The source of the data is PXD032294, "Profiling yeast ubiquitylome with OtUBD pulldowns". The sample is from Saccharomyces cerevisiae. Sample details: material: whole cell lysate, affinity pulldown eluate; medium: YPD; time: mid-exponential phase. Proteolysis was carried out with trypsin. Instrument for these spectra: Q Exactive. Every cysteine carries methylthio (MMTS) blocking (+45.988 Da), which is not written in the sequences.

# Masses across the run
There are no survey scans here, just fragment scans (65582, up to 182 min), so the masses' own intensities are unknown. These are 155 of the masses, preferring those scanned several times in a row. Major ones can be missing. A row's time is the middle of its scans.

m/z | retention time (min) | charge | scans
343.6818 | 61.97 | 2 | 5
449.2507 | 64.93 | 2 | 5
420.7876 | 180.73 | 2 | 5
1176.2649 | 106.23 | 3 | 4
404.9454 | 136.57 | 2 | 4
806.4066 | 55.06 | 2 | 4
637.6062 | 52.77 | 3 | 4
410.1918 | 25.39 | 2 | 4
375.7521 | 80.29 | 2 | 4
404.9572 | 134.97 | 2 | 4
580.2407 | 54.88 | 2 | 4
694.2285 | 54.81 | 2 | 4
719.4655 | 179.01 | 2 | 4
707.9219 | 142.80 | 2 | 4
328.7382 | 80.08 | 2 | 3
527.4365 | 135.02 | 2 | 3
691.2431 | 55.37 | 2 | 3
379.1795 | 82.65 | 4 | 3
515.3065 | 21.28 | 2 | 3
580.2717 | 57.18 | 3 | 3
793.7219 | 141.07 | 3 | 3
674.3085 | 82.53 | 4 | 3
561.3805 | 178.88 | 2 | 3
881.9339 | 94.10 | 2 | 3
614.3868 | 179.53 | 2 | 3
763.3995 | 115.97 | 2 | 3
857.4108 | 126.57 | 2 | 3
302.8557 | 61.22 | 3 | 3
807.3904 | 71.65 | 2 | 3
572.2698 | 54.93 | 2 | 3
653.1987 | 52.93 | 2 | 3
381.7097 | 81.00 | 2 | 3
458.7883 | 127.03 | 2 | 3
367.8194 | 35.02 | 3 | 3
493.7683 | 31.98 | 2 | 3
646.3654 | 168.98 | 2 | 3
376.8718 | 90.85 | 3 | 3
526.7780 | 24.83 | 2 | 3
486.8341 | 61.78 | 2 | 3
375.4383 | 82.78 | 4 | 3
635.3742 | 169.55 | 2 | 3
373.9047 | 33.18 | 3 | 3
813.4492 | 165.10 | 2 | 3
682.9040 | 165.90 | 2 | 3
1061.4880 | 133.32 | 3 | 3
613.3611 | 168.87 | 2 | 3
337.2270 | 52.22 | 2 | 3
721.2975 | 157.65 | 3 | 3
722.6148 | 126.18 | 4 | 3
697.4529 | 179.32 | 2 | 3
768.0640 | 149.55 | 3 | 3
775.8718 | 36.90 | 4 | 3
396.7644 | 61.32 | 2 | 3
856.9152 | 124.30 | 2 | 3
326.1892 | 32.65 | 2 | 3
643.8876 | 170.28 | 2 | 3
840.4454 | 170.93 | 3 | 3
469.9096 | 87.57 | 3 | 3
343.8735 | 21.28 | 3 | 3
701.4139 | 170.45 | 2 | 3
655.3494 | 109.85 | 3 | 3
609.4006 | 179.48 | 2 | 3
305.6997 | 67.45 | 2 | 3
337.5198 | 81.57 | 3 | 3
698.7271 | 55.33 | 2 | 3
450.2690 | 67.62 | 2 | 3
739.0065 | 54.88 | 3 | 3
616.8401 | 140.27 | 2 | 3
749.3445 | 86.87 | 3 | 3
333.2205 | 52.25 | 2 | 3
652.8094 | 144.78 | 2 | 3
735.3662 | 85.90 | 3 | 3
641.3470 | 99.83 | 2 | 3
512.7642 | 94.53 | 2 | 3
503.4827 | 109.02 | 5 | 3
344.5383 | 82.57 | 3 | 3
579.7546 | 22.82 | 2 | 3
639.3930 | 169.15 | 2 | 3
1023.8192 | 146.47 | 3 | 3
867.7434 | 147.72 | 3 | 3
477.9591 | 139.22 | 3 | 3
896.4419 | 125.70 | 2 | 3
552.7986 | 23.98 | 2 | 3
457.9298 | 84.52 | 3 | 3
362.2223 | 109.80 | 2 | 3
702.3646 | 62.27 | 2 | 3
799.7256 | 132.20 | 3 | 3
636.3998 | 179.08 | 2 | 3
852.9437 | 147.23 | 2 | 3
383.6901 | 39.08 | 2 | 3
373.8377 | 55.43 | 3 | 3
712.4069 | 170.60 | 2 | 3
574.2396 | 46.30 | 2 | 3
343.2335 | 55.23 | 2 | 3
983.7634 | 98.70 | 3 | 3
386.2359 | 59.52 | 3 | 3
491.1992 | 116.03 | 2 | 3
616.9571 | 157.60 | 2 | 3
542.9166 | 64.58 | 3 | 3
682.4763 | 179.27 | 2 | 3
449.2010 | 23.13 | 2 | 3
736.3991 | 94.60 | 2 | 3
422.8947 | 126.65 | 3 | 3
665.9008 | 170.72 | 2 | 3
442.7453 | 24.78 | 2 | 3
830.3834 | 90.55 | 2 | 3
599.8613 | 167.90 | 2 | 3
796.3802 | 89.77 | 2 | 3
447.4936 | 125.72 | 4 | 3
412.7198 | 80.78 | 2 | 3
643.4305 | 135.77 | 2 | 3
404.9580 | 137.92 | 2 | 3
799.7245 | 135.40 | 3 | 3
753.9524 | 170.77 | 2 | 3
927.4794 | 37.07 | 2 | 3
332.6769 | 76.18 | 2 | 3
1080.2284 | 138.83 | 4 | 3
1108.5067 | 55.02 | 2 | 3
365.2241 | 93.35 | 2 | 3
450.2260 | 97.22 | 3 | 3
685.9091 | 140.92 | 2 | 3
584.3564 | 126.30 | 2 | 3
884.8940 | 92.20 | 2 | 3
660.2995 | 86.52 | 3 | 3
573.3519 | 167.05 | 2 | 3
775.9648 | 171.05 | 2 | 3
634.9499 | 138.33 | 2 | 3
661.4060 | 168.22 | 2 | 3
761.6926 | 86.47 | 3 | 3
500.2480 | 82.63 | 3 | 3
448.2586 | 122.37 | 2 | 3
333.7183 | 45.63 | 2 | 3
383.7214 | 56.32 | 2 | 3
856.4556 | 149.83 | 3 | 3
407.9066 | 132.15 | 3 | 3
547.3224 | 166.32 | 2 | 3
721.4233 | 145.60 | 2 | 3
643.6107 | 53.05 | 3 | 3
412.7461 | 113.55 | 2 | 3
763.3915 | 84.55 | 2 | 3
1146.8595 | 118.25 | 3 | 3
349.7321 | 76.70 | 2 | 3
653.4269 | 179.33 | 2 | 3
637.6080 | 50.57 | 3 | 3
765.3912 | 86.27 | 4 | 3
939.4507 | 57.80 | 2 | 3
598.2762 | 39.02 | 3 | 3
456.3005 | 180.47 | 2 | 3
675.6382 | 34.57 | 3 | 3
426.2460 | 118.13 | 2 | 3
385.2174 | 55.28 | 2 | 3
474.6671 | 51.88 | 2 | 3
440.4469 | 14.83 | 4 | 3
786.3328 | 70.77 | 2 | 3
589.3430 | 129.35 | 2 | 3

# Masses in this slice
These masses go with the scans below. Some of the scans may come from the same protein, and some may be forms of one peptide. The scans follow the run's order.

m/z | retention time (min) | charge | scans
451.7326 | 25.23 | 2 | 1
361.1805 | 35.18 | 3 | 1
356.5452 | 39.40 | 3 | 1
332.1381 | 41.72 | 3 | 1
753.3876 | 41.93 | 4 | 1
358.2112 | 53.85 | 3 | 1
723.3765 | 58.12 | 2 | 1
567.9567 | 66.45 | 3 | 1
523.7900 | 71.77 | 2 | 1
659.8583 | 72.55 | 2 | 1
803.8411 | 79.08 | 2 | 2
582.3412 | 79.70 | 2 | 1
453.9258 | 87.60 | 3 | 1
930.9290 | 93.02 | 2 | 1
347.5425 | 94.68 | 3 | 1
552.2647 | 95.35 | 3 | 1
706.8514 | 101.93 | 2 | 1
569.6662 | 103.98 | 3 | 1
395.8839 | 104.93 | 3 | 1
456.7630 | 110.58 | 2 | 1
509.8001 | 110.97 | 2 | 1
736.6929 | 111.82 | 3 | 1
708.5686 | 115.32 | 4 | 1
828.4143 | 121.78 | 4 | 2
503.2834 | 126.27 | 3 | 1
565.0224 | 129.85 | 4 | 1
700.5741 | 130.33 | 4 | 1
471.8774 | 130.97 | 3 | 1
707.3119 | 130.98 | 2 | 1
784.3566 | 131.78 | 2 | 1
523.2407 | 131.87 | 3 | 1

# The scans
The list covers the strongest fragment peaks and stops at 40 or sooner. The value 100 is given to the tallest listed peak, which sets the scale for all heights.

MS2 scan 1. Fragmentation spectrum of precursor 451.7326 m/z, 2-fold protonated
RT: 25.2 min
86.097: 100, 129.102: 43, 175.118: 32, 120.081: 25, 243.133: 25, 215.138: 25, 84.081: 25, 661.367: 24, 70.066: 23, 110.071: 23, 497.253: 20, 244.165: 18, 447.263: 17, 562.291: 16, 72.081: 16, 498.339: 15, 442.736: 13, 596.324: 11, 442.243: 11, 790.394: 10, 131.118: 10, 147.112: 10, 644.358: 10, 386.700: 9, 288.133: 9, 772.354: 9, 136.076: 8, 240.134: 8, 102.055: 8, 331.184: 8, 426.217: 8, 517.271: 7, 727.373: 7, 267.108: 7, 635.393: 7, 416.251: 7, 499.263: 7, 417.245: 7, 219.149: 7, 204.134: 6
Explained peaks:
y1 +K	147.112
y2 +G	204.134
y4 +NV	417.245
y1-H2O	129.102
y7-NH3	772.354
precursor-H2O^2+	442.736
Imm-V	72.081
Imm-K-NH3	84.081
Imm-L/I	86.097
Imm-E	102.055
ID: IQDENVGK
P(correct): 0.90
Other possibilities: none found

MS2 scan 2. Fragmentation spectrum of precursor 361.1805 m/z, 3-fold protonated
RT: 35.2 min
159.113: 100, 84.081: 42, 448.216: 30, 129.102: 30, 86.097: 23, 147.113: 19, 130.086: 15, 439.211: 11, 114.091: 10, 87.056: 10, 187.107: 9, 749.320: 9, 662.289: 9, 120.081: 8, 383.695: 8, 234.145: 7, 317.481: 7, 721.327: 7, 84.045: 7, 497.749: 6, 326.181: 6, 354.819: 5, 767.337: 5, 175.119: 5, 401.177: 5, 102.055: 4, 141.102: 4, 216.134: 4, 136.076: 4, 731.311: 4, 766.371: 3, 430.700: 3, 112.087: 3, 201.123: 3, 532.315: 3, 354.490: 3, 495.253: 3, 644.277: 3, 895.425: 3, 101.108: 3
Explained peaks:
y1 +K	147.113
y2 +S	234.145
y4 +FN	495.253
y5^2+ +R	326.181
y6^2+ +D	383.695
y7 +E	895.425
y7^2+	448.216
y8^2+ +V	497.749
b2 +SV	187.107
y1-H2O	129.102
y1-NH3	130.086
y2-H2O	216.134
y7-H2O^2+	439.211
a2	159.113
int EDR	401.177
Imm-E-H2O	84.045
Imm-K-NH3	84.081
Imm-N	87.056
Imm-K	101.108
Imm-E	102.055
Imm-R-NH3	112.087
Imm-F	120.081
ID: SVEDRFNSK
P(correct): 0.99
Other possibilities: none found

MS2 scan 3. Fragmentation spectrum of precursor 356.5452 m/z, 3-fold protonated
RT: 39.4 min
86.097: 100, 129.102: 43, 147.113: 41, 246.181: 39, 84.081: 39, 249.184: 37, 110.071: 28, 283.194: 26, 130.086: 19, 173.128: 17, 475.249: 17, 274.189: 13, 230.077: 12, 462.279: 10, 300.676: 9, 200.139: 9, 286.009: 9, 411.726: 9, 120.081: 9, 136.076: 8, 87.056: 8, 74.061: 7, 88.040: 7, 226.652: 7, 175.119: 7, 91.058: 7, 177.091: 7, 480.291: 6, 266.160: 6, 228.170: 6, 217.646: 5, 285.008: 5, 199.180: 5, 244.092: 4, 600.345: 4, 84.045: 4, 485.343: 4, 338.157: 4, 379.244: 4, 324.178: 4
Explained peaks:
y1 +K	147.113
y1^2+	74.061
y2 +V	246.181
y4 +ND	475.249
b2 +HK	266.160
b3 +L	379.244
b4 +T	480.291
b7^2+ +IND	411.726
y1-H2O	129.102
y1-NH3	130.086
y2-H2O	228.170
b4-H2O	462.279
int ND	230.077
Imm-K-NH3	84.081
Imm-L/I	86.097
Imm-N	87.056
Imm-D	88.040
Imm-H	110.071
ID: HKLTINDVK
P(correct): 0.99
Other possibilities: none found

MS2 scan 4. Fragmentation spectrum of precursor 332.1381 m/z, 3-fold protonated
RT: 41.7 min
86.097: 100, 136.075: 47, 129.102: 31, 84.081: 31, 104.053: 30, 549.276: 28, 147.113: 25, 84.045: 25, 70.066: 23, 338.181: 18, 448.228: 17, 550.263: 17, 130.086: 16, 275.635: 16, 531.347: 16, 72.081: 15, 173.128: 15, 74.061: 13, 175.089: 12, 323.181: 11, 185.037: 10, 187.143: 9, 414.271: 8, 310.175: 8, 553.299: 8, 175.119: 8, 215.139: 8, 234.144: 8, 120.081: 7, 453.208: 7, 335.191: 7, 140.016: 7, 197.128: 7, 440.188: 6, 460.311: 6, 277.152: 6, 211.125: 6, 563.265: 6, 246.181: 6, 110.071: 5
Explained peaks:
y1 +K	147.113
y1^2+	74.061
y2 +Y	310.175
y4 +DK	553.299
y4^2+	277.152
y1-H2O	129.102
y1-NH3	130.086
y3-NH3^2+	211.125
Imm-E-H2O	84.045
Imm-K-NH3	84.081
Imm-Y	136.075
ID: ECYDKYK
P(correct): 0.95
Other possibilities: none found

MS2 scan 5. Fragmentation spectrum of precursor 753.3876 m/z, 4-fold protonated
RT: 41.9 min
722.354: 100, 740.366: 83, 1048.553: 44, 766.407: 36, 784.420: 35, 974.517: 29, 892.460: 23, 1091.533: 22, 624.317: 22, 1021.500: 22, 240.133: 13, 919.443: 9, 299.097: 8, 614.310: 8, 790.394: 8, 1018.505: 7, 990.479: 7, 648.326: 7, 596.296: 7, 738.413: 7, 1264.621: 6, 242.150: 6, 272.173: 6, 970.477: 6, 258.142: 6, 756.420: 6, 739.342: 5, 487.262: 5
Explained peaks:
y2 +PR	272.173
y4 +SQ	487.262
y5 +H	624.317
y6 +D	739.342
y9 +PIV	1048.553
y16^2+	919.443
y18^2+ +PT	1018.505
b2 +KE	258.142
b9	974.517
b2-H2O	240.133
b7-H2O	784.420
b19-NH3^2+	1021.500
ID: KETVKDTTAPTESSTQEKPIVDHSQPR picked at isotope +1
P(correct): 0.90
Other possibilities: none found

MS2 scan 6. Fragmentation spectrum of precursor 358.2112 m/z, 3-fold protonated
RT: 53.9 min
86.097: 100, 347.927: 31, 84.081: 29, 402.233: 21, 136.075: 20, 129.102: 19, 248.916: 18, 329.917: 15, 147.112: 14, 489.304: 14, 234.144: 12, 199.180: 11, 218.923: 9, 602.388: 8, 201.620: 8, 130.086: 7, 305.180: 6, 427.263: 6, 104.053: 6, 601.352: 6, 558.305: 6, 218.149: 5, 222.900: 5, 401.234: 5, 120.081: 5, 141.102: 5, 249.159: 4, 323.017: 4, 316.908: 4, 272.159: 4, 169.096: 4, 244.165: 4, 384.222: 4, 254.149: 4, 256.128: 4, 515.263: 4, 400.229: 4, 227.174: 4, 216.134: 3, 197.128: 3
Explained peaks:
y1 +K	147.112
y2 +S	234.144
y3 +A	305.180
y4 +P	402.233
y4^2+	201.620
b3 +AK[GG]I	427.263
b4 +M	558.305
y1-H2O	129.102
y1-NH3	130.086
y2-H2O	216.134
y4-H2O	384.222
y5-H2O^2+	249.159
int PA-CO	141.102
int PA	169.096
int PAS	256.128
Imm-K-NH3	84.081
Imm-L/I	86.097
Imm-M	104.053
ID: AK[GG]IMIPASK
P(correct): 0.80
Other possibilities: something else [0.20]

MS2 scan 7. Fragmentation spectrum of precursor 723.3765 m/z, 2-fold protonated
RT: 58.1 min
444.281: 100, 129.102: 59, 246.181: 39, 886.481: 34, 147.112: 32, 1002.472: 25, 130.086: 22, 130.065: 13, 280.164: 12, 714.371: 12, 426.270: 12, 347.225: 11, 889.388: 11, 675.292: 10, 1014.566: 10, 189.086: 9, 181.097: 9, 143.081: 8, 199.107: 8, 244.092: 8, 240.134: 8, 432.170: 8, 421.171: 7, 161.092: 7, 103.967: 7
Explained peaks:
y1 +K	147.112
y2 +V	246.181
y3 +T	347.225
y4 +P	444.281
y8	886.481
b2 +ST	189.086
b4 +NE	432.170
b6 +KD	675.292
b8 +DV	889.388
b9 +L	1002.472
y1-H2O	129.102
y1-NH3	130.086
y4-H2O	426.270
a2	161.092
precursor-H2O^2+	714.371
int PT-H2O	181.097
int PT	199.107
int NE	244.092
ID: STNEKDDVLPTVK
P(correct): 0.99
Other possibilities: none found

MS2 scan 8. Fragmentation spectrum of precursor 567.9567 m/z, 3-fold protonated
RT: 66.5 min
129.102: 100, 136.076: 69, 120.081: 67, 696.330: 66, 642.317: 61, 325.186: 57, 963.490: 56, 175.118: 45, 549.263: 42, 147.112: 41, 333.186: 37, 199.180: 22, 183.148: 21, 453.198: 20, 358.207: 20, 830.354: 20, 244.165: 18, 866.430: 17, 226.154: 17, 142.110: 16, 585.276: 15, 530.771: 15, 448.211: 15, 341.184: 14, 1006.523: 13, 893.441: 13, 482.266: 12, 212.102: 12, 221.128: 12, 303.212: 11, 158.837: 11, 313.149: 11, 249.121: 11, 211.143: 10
Explained peaks:
y1 +R	175.118
y3 +GT	333.186
y4 +N[Deamidated]	448.211
y5 +T	549.263
y6 +F	696.330
y8 +GI	866.430
y9 +P	963.490
y10^2+ +P	530.771
b2 +KP	226.154
b6	642.317
b9 +PPG	893.441
b10 +I	1006.523
b6-NH3^2+	313.149
int NP	212.102
int FT-CO	221.128
int FT	249.121
Imm-F	120.081
ID: KPTSNNPPGIFTN[Deamidated]GTR
P(correct): 0.99
Other possibilities: none found

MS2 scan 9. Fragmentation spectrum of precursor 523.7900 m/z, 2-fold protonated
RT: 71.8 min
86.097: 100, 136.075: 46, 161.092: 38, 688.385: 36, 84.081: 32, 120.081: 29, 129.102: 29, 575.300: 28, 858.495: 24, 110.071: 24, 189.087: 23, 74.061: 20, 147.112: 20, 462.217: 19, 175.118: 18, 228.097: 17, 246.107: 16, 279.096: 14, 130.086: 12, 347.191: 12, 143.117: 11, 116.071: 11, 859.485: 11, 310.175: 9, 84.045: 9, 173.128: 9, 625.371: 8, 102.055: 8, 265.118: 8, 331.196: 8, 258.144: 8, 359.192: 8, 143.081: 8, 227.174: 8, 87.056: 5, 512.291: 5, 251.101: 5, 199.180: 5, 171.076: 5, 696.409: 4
Explained peaks:
y1 +K	147.112
y3 +AE	347.191
y4 +D	462.217
y5 +I	575.300
y6 +I	688.385
y8 +GL	858.495
b2 +TS	189.087
b3 +G	246.107
b4 +L	359.192
y1-H2O	129.102
y1-NH3	130.086
y2-H2O	258.144
b2-H2O	171.076
b3-H2O	228.097
a1	74.061
a2	161.092
a4	331.196
int LI-CO	199.180
int LI	227.174
Imm-E-H2O	84.045
Imm-K-NH3	84.081
Imm-L/I	86.097
Imm-E	102.055
ID: TSGLIIDAEK
P(correct): 0.99
Other possibilities: none found

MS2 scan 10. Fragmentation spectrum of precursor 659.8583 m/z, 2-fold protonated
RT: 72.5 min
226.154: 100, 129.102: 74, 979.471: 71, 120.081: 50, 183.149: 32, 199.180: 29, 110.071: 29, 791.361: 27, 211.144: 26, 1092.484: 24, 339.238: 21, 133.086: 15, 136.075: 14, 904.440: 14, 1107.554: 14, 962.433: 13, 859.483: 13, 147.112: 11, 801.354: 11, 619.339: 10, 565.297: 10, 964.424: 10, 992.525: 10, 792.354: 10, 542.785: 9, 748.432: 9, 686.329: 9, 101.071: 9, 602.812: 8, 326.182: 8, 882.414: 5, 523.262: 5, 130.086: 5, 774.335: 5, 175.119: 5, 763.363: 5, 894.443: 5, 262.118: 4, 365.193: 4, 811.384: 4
Explained peaks:
y3 +HIG	326.182
y7	811.384
y8 +A	882.414
y9 +P	979.471
y10 +K	1107.554
y11^2+ +P	602.812
b2 +LP	211.144
b3 +K	339.238
b9	992.525
b10^2+ +H	565.297
y9-NH3	962.433
a2	183.149
int NHI	365.193
Imm-Q	101.071
Imm-H	110.071
ID: LPKPAGWQNHIG picked at isotope +1
P(correct): 0.99
Other possibilities: none found

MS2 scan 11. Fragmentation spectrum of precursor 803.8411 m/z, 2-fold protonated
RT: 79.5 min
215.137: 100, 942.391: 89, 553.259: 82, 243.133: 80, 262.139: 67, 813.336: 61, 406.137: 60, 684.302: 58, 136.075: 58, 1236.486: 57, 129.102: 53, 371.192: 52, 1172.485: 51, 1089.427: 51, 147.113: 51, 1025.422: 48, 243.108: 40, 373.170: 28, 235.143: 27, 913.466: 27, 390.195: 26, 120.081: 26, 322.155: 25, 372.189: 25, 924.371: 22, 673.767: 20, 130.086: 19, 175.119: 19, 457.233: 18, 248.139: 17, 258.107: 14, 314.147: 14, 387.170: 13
Explained peaks:
y1 +K	147.113
y2 +D	262.139
y3 +Q	390.195
y4 +Y	553.259
y5 +M	684.302
y6 +E	813.336
y7 +E	942.391
y8 +M[Oxidation]	1089.427
y9 +F	1236.486
b2 +IE	243.133
b3 +Q	371.192
y1-H2O	129.102
y1-NH3	130.086
y3-H2O	372.189
y3-NH3	373.170
y7-H2O	924.371
y8-CH4SO	1025.422
y9-CH4SO	1172.485
y10-H2O^2+	673.767
a2	215.137
int EQ	258.107
Imm-F	120.081
Imm-Y	136.075
ID: IEQFM[Oxidation]EEMYQDK
P(correct): 0.99
Other possibilities: none found

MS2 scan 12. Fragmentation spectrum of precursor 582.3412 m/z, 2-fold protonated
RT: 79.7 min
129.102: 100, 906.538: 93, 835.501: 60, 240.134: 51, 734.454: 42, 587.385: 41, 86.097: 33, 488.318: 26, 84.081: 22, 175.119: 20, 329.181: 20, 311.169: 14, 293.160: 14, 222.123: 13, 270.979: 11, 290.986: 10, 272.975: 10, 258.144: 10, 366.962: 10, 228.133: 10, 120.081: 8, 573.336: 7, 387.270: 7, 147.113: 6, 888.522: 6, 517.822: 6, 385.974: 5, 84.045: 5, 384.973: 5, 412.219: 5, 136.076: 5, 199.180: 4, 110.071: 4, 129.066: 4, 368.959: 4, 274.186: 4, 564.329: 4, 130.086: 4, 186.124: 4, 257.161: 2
Explained peaks:
y1 +R	175.119
y2 +V	274.186
y3 +L	387.270
y4 +T	488.318
y5 +V	587.385
y6 +F	734.454
y7 +T	835.501
y8 +A	906.538
y9^2+ +K	517.822
b2 +EK	258.144
b3 +A	329.181
y2-NH3	257.161
y8-H2O	888.522
b2-H2O	240.134
b3-H2O	311.169
b4-H2O	412.219
precursor-H2O^2+	573.336
Imm-E-H2O	84.045
Imm-K-NH3	84.081
Imm-L/I	86.097
Imm-F	120.081
ID: EKATFVTLVR
P(correct): 0.99
Other possibilities: none found

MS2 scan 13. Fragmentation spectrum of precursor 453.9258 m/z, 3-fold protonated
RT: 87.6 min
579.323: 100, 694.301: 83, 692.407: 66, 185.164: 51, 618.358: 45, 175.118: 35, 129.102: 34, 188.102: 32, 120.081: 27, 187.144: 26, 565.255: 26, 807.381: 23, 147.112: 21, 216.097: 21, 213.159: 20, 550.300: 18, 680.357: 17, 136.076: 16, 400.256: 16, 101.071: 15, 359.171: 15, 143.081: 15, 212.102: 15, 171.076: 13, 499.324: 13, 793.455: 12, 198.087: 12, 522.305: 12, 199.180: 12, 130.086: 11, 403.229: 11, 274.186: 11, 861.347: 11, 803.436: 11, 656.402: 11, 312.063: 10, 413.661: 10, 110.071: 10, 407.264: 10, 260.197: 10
Explained peaks:
y1 +K	147.112
y2 +L	260.197
y3 +F	407.264
y5 +PN	618.358
b4	400.256
b5 +V	499.324
y1-H2O	129.102
y1-NH3	130.086
Imm-Q	101.071
Imm-F	120.081
ID: SKLAVQDPNFLK
P(correct): 0.99
Other possibilities: none found

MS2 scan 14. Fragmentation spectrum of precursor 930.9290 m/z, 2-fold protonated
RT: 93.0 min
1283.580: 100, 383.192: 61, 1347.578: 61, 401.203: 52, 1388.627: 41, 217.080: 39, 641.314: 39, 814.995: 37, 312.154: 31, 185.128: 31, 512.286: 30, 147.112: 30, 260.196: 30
Explained peaks:
y1 +K	147.112
y2 +L	260.196
y4 +HD	512.286
y5 +E	641.314
y11	1347.578
b2 +AL	185.128
b4 +DT	401.203
y11-CH4SO	1283.580
b4-H2O	383.192
int DT	217.080
ID: ALDTIEDDM[Oxidation]SIEHDLK
P(correct): 0.90
Other possibilities: none found

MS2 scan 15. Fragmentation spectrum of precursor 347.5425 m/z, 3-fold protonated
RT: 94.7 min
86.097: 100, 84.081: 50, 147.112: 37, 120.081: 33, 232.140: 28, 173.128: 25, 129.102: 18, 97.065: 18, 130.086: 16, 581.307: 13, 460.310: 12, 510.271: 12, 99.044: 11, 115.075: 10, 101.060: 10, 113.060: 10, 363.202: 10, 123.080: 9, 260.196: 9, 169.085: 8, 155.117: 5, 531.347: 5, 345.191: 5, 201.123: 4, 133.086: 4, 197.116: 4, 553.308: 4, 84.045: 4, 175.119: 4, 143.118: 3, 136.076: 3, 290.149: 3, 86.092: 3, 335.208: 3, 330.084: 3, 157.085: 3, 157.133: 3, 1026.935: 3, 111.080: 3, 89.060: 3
Explained peaks:
y1 +K	147.112
y2 +I	260.196
y4 +IS	460.310
y5 +A	531.347
b3 +KYA	363.202
b4 +F	510.271
b5 +A	581.307
y1-H2O	129.102
y1-NH3	130.086
b3-H2O	345.191
a3	335.208
a5	553.308
int IS-CO	173.128
int IS	201.123
int AFA	290.149
Imm-K-NH3	84.081
Imm-L/I	86.097
Imm-F	120.081
Imm-Y	136.076
ID: KYAFAISIK
P(correct): 0.99
Other possibilities: none found

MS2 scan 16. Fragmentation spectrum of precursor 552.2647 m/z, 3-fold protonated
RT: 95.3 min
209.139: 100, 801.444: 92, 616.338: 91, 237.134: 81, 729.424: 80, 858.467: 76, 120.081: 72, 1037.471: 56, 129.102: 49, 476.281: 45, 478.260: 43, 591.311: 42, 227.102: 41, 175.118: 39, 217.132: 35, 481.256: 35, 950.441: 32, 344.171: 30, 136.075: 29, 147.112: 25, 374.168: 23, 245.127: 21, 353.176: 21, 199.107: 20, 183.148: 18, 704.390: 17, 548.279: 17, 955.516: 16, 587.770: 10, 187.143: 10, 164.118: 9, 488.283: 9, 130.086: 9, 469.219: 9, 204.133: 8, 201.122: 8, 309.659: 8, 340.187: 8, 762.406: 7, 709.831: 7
Explained peaks:
y1 +R	175.118
y4 +TSI	476.281
y5 +D	591.311
y6 +I	704.390
y7 +P	801.444
y8 +C	950.441
y9 +S	1037.471
y10^2+ +H	587.770
y12^2+ +PF	709.831
b2 +HV	237.134
b4 +PF	481.256
b5^2+ +H	309.659
b6^2+ +S	353.176
b6-H2O^2+	344.171
a2	209.139
int SI	201.122
int PF-CO	217.132
int PF	245.127
int PFHS	469.219
Imm-F	120.081
ID: HVPFHSCPIDTSIR
P(correct): 0.99
Other possibilities: none found

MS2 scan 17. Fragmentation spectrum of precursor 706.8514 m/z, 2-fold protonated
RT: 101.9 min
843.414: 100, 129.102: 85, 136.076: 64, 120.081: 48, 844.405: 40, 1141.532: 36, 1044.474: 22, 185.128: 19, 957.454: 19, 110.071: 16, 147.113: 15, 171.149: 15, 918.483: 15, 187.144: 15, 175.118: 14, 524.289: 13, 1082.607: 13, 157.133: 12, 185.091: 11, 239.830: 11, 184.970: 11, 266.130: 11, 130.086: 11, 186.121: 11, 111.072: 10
Explained peaks:
y1 +R	175.118
y6	843.414
y7 +N	957.454
y9 +PS	1141.532
b2 +LA	185.128
a2	157.133
int SP	185.091
Imm-F	120.081
Imm-Y	136.076
ID: LASPSNPNFFYR
P(correct): 0.99
Other possibilities: none found

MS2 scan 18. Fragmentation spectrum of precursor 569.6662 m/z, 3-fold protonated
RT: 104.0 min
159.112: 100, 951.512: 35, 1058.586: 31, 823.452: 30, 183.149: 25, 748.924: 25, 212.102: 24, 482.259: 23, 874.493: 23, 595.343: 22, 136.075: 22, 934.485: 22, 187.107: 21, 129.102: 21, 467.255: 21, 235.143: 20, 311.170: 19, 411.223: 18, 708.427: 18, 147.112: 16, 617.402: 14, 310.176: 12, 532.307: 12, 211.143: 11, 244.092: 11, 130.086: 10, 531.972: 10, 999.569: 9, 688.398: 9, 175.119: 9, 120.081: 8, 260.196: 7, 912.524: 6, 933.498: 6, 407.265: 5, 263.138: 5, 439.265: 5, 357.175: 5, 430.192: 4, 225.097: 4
Explained peaks:
y1 +K	147.112
y2 +L	260.196
y3 +F	407.265
y5 +PI	617.402
y9	1058.586
y13^2+	748.924
y14^3+ +P	531.972
b2 +LP	211.143
y1-H2O	129.102
y1-NH3	130.086
a2	183.149
int PNV	311.170
int PNVK	439.265
Imm-F	120.081
y14^3+ iso1	532.307
ID: LPPNVKPNETPIFLK
P(correct): 0.90
Other possibilities: none found

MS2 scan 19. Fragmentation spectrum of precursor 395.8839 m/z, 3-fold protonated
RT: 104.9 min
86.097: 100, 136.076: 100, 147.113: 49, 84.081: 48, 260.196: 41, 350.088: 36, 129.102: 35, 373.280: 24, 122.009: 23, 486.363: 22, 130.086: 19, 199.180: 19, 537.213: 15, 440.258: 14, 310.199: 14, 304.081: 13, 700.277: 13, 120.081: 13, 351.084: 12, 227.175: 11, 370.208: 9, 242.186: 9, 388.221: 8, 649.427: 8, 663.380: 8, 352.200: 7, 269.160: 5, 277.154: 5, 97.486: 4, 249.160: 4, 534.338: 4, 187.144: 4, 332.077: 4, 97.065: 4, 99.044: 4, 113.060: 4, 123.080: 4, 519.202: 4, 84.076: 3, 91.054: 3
Explained peaks:
y1 +K	147.113
y2 +L	260.196
y3 +I	373.280
y3^2+	187.144
y4 +L	486.363
y5 +Y	649.427
b4	388.221
b5 +C	537.213
b6 +Y	700.277
y1-H2O	129.102
y1-NH3	130.086
y2-H2O	242.186
b3-H2O	269.160
b4-H2O	370.208
b5-H2O	519.202
int LI-CO	199.180
int LI	227.175
int YL-CO	249.160
int YL	277.154
Imm-K-NH3	84.081
Imm-L/I	86.097
Imm-Y	136.076
ID: KGTTCYLILK
P(correct): 0.99
Other possibilities: none found

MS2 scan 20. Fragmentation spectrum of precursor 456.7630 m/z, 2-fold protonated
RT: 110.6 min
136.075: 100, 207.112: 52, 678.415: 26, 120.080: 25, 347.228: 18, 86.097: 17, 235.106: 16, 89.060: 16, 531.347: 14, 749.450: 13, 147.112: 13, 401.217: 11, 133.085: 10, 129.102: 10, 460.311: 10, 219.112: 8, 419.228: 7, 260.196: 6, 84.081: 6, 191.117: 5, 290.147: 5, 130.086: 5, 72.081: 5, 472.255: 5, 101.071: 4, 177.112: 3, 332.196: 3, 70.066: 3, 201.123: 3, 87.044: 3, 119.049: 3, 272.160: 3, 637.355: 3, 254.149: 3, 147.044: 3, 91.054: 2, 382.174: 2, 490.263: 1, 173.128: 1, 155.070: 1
Compared with scan 15, the neutral mass is about 128.09 Da lighter. The peaks in common include that scan's y1, y2, y4 and y5. Moved by the same mass: scan 15's b3 to 235.106 (b2 here), b4 to 382.174 (b3 here).
Explained peaks:
y1 +K	147.112
y2 +I	260.196
y3 +S	347.228
y4 +I	460.311
y5 +A	531.347
y6 +F	678.415
y7 +A	749.450
b2 +YA	235.106
b3 +F	382.174
y1-H2O	129.102
y1-NH3	130.086
a2	207.112
int IS-CO	173.128
int AF-CO	191.117
int IS	201.123
int AF	219.112
int AIS-H2O	254.149
int AIS	272.160
int AFA	290.147
int FAI	332.196
int FAIS	419.228
Imm-K-NH3	84.081
Imm-L/I	86.097
Imm-F	120.080
Imm-Y	136.075
ID: YAFAISIK
P(correct): 0.99
Other possibilities: none found

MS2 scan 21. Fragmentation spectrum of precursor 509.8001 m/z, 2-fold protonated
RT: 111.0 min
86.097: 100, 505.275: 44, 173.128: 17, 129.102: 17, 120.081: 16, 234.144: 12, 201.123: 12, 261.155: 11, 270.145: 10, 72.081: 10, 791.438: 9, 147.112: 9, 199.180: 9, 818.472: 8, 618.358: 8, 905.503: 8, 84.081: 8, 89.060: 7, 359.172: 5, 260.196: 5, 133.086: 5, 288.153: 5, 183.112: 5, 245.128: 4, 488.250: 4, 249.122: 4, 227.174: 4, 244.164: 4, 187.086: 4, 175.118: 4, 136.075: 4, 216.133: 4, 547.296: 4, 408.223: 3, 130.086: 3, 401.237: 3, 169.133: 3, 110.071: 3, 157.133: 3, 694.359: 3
Explained peaks:
y1 +K	147.112
y2 +N	261.155
y3 +F	408.223
y4 +P	505.275
y5 +L	618.358
y7 +SL	818.472
y8 +S	905.503
b2 +IS	201.123
b3 +S	288.153
b4 +L	401.237
y1-H2O	129.102
y1-NH3	130.086
y4-NH3	488.250
b2-H2O	183.112
b3-H2O	270.145
a2	173.128
int LL-CO	199.180
int LL	227.174
int PF	245.128
int PFN	359.172
Imm-K-NH3	84.081
Imm-L/I	86.097
Imm-F	120.081
ID: ISSLLPFNK
P(correct): 0.99
Other possibilities: none found

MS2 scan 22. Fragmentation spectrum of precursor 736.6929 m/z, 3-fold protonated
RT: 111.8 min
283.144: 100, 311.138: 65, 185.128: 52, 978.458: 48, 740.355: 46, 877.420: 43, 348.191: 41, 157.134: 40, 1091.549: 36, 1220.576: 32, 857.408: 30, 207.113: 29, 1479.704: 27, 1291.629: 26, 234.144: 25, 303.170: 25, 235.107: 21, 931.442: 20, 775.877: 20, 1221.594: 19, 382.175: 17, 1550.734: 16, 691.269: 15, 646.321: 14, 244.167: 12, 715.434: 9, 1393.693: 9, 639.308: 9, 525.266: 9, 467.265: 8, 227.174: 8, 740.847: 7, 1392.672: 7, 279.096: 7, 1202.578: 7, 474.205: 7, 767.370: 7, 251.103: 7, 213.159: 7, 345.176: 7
Explained peaks:
y2 +SK	234.144
y4 +YQ	525.266
y5 +N	639.308
y6 +T	740.355
y7 +H	877.420
y8 +T	978.458
y9 +L	1091.549
y10 +E	1220.576
y11 +A	1291.629
y11^2+	646.321
y12 +T	1392.672
y13 +S	1479.704
y14 +A	1550.734
y14^2+	775.877
y15^2+ +Y	857.408
b2 +LA	185.128
b3 +Y	348.191
y3-NH3	345.176
y10-H2O	1202.578
y14-NH3^2+	767.370
a2	157.134
int AY-CO	207.113
int AY	235.107
int YF-CO	283.144
int YF	311.138
int AYF	382.175
int YFY	474.205
ID: LAYFYASTAELTHTNYQSK
P(correct): 0.99
Other possibilities: none found

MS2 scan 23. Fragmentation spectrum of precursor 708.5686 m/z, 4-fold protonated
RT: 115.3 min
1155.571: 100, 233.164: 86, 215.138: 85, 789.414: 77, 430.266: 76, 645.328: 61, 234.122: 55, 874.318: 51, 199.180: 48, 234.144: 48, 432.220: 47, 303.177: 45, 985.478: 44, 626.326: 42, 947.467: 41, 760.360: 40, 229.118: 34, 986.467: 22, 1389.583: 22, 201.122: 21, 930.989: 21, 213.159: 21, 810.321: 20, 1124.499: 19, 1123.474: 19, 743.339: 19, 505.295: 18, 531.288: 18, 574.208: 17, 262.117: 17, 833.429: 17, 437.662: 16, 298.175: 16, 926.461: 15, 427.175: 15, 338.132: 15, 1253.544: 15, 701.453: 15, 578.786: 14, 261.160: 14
Explained peaks:
y2 +QR	303.177
y3 +E	432.220
y4 +V	531.288
y5 +N	645.328
y6 +D	760.360
y9 +TCL	1123.474
y11 +HE	1389.583
b4	427.175
b5 +M[Oxidation]	574.208
b8 +AND	874.318
b8^2+	437.662
y6-NH3	743.339
b3-H2O	338.132
b8-CH4SO	810.321
ID: AM[Oxidation]HAM[Oxidation]ANDLTIIQHETCLDNVEQR
P(correct): 0.90
Other possibilities: none found

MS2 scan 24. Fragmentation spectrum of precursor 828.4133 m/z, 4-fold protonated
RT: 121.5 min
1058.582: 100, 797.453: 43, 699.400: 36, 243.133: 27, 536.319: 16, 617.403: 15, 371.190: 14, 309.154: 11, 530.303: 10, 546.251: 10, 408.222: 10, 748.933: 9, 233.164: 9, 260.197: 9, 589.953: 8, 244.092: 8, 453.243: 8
Against scan 18, this peptide measures about 1603.65 Da heavier. Shared peaks include that scan's y2, y5, y9 and y13^2+.
Explained peaks:
y2 +LK	260.197
y5 +PIF	617.403
y9	1058.582
y13^2+	748.933
y14^2+ +P	797.453
b2 +IE	243.133
b3 +Q	371.190
int QD	244.092
int PPN	309.154
int PPNV	408.222
int PPNVK	536.319
ID: IEQFM[Oxidation]EEM[Oxidation]YQDKLPPNVKPNETPIFLK
P(correct): 0.90
Other possibilities: none found

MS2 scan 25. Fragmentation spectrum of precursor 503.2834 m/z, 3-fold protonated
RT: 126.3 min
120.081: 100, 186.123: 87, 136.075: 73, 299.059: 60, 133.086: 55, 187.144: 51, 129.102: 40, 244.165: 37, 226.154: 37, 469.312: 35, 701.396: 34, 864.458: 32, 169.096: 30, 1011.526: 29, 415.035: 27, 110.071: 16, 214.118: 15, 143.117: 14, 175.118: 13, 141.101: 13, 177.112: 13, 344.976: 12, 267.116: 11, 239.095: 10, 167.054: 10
Explained peaks:
y2 +PK	244.165
y4 +PK	469.312
y6 +TM	701.396
y7 +Y	864.458
y8 +F	1011.526
b2 +NV	214.118
y1-H2O	129.102
y2-H2O	226.154
a2	186.123
Imm-F	120.081
Imm-Y	136.075
ID: NVIGIFYTMPKPK
P(correct): 0.99
Other possibilities: none found

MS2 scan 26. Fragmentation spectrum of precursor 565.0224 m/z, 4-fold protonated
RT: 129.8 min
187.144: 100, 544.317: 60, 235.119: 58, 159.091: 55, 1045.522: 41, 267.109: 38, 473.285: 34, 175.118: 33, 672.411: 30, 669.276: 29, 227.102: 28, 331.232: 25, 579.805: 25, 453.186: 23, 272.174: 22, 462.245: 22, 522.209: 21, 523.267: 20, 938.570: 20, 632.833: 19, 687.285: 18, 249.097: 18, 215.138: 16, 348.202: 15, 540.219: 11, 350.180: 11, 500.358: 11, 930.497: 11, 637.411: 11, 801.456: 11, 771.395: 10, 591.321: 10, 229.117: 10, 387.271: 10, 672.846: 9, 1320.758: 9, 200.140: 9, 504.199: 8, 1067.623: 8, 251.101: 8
Explained peaks:
y1 +R	175.118
y4 +AQV	473.285
y5 +A	544.317
y6 +K	672.411
y7 +E	801.456
y8 +E	930.497
y9 +D	1045.522
y9^2+	523.267
y10^2+ +I	579.805
y11^2+ +W	672.846
b2 +EH	267.109
b3 +W	453.186
b4 +S	540.219
b5 +F	687.285
b2-H2O	249.097
b4-H2O	522.209
b5-H2O	669.276
int KA	200.140
int PE	227.102
int ID	229.117
Imm-W	159.091
ID: EHWSFPEWIDEEKAAQVR
P(correct): 0.99
Other possibilities: none found

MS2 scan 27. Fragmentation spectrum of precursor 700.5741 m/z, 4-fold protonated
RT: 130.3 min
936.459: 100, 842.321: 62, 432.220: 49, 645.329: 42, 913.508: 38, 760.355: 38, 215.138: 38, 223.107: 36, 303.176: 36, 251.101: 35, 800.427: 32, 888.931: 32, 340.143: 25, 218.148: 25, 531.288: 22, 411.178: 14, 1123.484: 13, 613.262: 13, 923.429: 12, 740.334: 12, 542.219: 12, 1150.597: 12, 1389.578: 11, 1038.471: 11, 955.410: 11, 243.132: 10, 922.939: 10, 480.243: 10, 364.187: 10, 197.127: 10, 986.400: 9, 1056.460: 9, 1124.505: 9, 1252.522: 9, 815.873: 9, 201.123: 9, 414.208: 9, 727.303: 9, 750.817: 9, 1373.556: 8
Against scan 23, this peptide measures about 31.98 Da lighter. Shared peaks include that scan's y2, y3, y4, y5, y6, y9 and y11. Shifted by that mass: that scan's b5 to 542.219, b8 to 842.321.
Explained peaks:
y2 +QR	303.176
y3 +E	432.220
y4 +V	531.288
y5 +N	645.329
y6 +D	760.355
y9 +TCL	1123.484
y10 +E	1252.522
y11 +H	1389.578
y13^2+ +IQ	815.873
y15^2+ +TI	922.939
b3 +AMH	340.143
b4 +A	411.178
b5 +M	542.219
b6 +A	613.262
b7 +N	727.303
b8 +D	842.321
b9 +L	955.410
b10 +T	1056.460
y3-H2O	414.208
y12-NH3^2+	750.817
int LT-H2O	197.127
int LT	215.138
ID: AMHAMANDLTIIQHETCLDNVEQR
P(correct): 0.99
Other possibilities: none found

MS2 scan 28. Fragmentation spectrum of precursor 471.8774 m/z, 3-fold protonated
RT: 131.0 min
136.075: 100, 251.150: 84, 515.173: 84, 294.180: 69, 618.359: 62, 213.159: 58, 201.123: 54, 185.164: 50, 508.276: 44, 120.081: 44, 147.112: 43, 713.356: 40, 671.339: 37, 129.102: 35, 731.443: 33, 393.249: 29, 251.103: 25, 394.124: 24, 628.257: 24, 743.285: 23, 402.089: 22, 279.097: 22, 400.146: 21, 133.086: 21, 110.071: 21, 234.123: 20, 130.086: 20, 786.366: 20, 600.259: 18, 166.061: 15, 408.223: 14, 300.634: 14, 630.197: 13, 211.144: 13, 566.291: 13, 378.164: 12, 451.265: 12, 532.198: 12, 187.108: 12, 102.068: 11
Explained peaks:
y1 +K	147.112
y2 +F	294.180
y3 +V	393.249
y4 +D	508.276
y5 +Y	671.339
y6 +D	786.366
b2 +LH	251.150
b3 +C	400.146
b4 +D	515.173
b5 +I	628.257
b6 +D	743.285
y1-H2O	129.102
y1-NH3	130.086
a5	600.259
int DY-CO	251.103
int DY	279.097
int YDV	378.164
int DYD	394.124
int HCD	402.089
Imm-H	110.071
Imm-F	120.081
Imm-Y	136.075
ID: LHCDIDYDVFK
P(correct): 0.99
Other possibilities: none found

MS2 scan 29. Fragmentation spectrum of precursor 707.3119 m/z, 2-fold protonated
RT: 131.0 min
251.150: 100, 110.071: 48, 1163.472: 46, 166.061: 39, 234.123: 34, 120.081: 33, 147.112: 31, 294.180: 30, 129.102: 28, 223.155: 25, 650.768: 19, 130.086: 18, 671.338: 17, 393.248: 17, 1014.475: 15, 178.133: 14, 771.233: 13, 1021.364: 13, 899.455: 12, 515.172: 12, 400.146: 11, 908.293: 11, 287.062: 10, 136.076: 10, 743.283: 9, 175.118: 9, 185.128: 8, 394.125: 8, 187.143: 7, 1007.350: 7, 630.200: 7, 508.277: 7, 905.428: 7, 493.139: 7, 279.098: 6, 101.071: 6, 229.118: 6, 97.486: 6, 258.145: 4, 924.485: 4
The same neutral mass as scan 28, at another charge and at about the same time. Shared peaks include that scan's b3, b4, b6, y1, y2, y3, y4 and y5.
Explained peaks:
y1 +K	147.112
y2 +F	294.180
y3 +V	393.248
y4 +D	508.277
y5 +Y	671.338
y7 +ID	899.455
y8 +D	1014.475
y9 +C	1163.472
y10^2+ +H	650.768
b2 +LH	251.150
b3 +C	400.146
b4 +D	515.172
b6 +ID	743.283
b8 +YD	1021.364
y1-H2O	129.102
y1-NH3	130.086
a2	223.155
int DI	229.118
int DY	279.098
int HC	287.062
int DYD	394.125
int CDID	493.139
Imm-H	110.071
Imm-F	120.081
Imm-Y	136.076
ID: LHCDIDYDVFK
P(correct): 0.99
Other possibilities: none found

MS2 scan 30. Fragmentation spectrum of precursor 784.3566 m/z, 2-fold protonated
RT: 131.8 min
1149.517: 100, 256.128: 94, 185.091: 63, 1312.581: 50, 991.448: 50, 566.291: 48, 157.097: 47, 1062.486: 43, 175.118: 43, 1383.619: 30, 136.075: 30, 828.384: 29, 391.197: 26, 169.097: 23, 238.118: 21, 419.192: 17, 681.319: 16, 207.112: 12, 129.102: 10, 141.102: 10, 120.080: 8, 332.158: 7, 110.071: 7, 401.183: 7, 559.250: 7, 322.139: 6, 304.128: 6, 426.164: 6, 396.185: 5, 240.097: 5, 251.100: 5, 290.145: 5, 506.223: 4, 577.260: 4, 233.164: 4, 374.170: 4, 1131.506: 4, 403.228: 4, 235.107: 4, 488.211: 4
Explained peaks:
y1 +R	175.118
y2 +D	290.145
y3 +L	403.228
y4 +Y	566.291
y5 +D	681.319
y6 +F	828.384
y7 +Y	991.448
y8 +A	1062.486
y9 +S	1149.517
y10 +Y	1312.581
y11 +A	1383.619
b2 +SP	185.091
b3 +A	256.128
b4 +Y	419.192
b5 +S	506.223
b6 +A	577.260
y9-H2O	1131.506
b3-H2O	238.118
b4-H2O	401.183
b5-H2O	488.211
b6-H2O	559.250
a2	157.097
a4	391.197
int PA-CO	141.102
int PA	169.097
int AY-CO	207.112
int AY	235.107
int YS	251.100
int AYS-H2O	304.128
int AYS	322.139
int PAY	332.158
int YFD	426.164
Imm-F	120.080
Imm-Y	136.075
ID: SPAYSAYFDYLDR
P(correct): 0.99
Other possibilities: none found

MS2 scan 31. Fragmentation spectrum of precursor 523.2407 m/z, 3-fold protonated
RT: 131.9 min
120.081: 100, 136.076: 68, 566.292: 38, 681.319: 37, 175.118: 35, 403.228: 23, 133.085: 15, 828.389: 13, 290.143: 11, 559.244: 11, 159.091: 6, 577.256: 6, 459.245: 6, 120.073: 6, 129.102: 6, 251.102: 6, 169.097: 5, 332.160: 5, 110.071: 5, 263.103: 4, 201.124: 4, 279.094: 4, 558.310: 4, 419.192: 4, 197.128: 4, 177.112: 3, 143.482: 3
Same neutral mass as scan 30, at another charge and at about the same time. The peaks in common include that scan's b4, b6, y1, y2, y3, y4, y5 and y6.
Explained peaks:
y1 +R	175.118
y2 +D	290.143
y3 +L	403.228
y4 +Y	566.292
y5 +D	681.319
y6 +F	828.389
b4	419.192
b6 +SA	577.256
y5-H2O^2+	332.160
b6-H2O	559.244
int PA	169.097
int YS	251.102
int FD	263.103
Imm-F	120.081
Imm-Y	136.076
ID: SPAYSAYFDYLDR
P(correct): 0.99
Other possibilities: none found

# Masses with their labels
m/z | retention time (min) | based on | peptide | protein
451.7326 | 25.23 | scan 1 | IQDENVGK | NMA111
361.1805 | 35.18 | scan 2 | SVEDRFNSK | KTR1
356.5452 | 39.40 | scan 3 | HKLTINDVK | WRS1
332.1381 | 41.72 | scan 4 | ECYDKYK | WRS1
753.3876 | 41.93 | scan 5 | KETVKDTTAPTESSTQEKPIVDHSQPR picked at isotope +1 | BRE5
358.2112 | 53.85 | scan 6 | AK[GG]IMIPASK (uncertain) | KTR1, if the peptide is right
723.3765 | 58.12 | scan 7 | STNEKDDVLPTVK | BRE5
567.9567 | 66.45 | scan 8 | KPTSNNPPGIFTN[Deamidated]GTR | BRE5
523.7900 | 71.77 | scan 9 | TSGLIIDAEK | NMA111
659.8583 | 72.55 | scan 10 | LPKPAGWQNHIG picked at isotope +1 | KTR1
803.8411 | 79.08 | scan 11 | IEQFM[Oxidation]EEMYQDK | ERG9
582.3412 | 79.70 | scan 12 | EKATFVTLVR | KTR1
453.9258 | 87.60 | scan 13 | SKLAVQDPNFLK | ERG9
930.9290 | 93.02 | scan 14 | ALDTIEDDM[Oxidation]SIEHDLK | ERG9
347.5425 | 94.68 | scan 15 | KYAFAISIK | KTR1
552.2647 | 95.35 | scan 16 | HVPFHSCPIDTSIR | KTR1
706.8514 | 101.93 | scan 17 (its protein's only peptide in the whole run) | LASPSNPNFFYR | MIH1 (rests on one peptide)
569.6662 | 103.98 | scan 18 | LPPNVKPNETPIFLK | ERG9
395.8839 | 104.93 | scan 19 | KGTTCYLILK | ERG9
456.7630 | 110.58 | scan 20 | YAFAISIK | KTR1
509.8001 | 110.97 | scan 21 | ISSLLPFNK | TIM54
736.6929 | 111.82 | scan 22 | LAYFYASTAELTHTNYQSK | BRE5
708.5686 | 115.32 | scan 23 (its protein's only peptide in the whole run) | AM[Oxidation]HAM[Oxidation]ANDLTIIQHETCLDNVEQR | EMC3 (rests on one peptide)
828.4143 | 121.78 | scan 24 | IEQFM[Oxidation]EEM[Oxidation]YQDKLPPNVKPNETPIFLK | ERG9
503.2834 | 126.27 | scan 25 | NVIGIFYTMPKPK | TIM54
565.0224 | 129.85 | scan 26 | EHWSFPEWIDEEKAAQVR | KTR1
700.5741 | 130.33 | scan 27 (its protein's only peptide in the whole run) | AMHAMANDLTIIQHETCLDNVEQR | EMC3 (rests on one peptide)
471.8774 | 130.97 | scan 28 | LHCDIDYDVFK | KTR1
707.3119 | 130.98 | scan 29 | LHCDIDYDVFK | KTR1
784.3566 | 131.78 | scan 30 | SPAYSAYFDYLDR | KTR1
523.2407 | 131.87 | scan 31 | SPAYSAYFDYLDR | KTR1

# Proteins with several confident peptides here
- Scans 1 and 9: 2 peptides of Pro-apoptotic serine protease NMA111 (NMA111, P53920). These scans cover residues 361-368 and 571-580 of its 997 residues.
- Scans 2, 10, 12, 15, 16, 20, 26, 28, 29, 30 and 31: 9 peptides of Alpha-1,2 mannosyltransferase KTR1 (KTR1, P27810). These scans cover residues 71-80, 93-101, 138-155, 203-213, 221-229, 289-301, 339-352 and 382-393 of its 393 residues. Scan 6 may belong here too.
- Scans 3 and 4: 2 peptides of Tryptophan--tRNA ligase, cytoplasmic (WRS1, Q12109). These scans cover residues 152-160 and 361-367 of its 432 residues.
- Scans 5, 7, 8 and 22: 4 peptides of UBP3-associated protein BRE5 (BRE5, P53741). These scans cover residues 27-58, 197-223 and 489-504 of its 515 residues.
- Scans 11, 13, 14, 18, 19 and 24: 6 peptides of Squalene synthase ERG9 (ERG9, P29704). These scans cover residues 77-92, 325-334, 354-365 and 373-399 of its 444 residues.
- Scans 21 and 25: 2 peptides of Mitochondrial import inner membrane translocase subunit TIM54 (TIM54, P47045). These scans cover residues 174-182 and 210-222 of its 478 residues.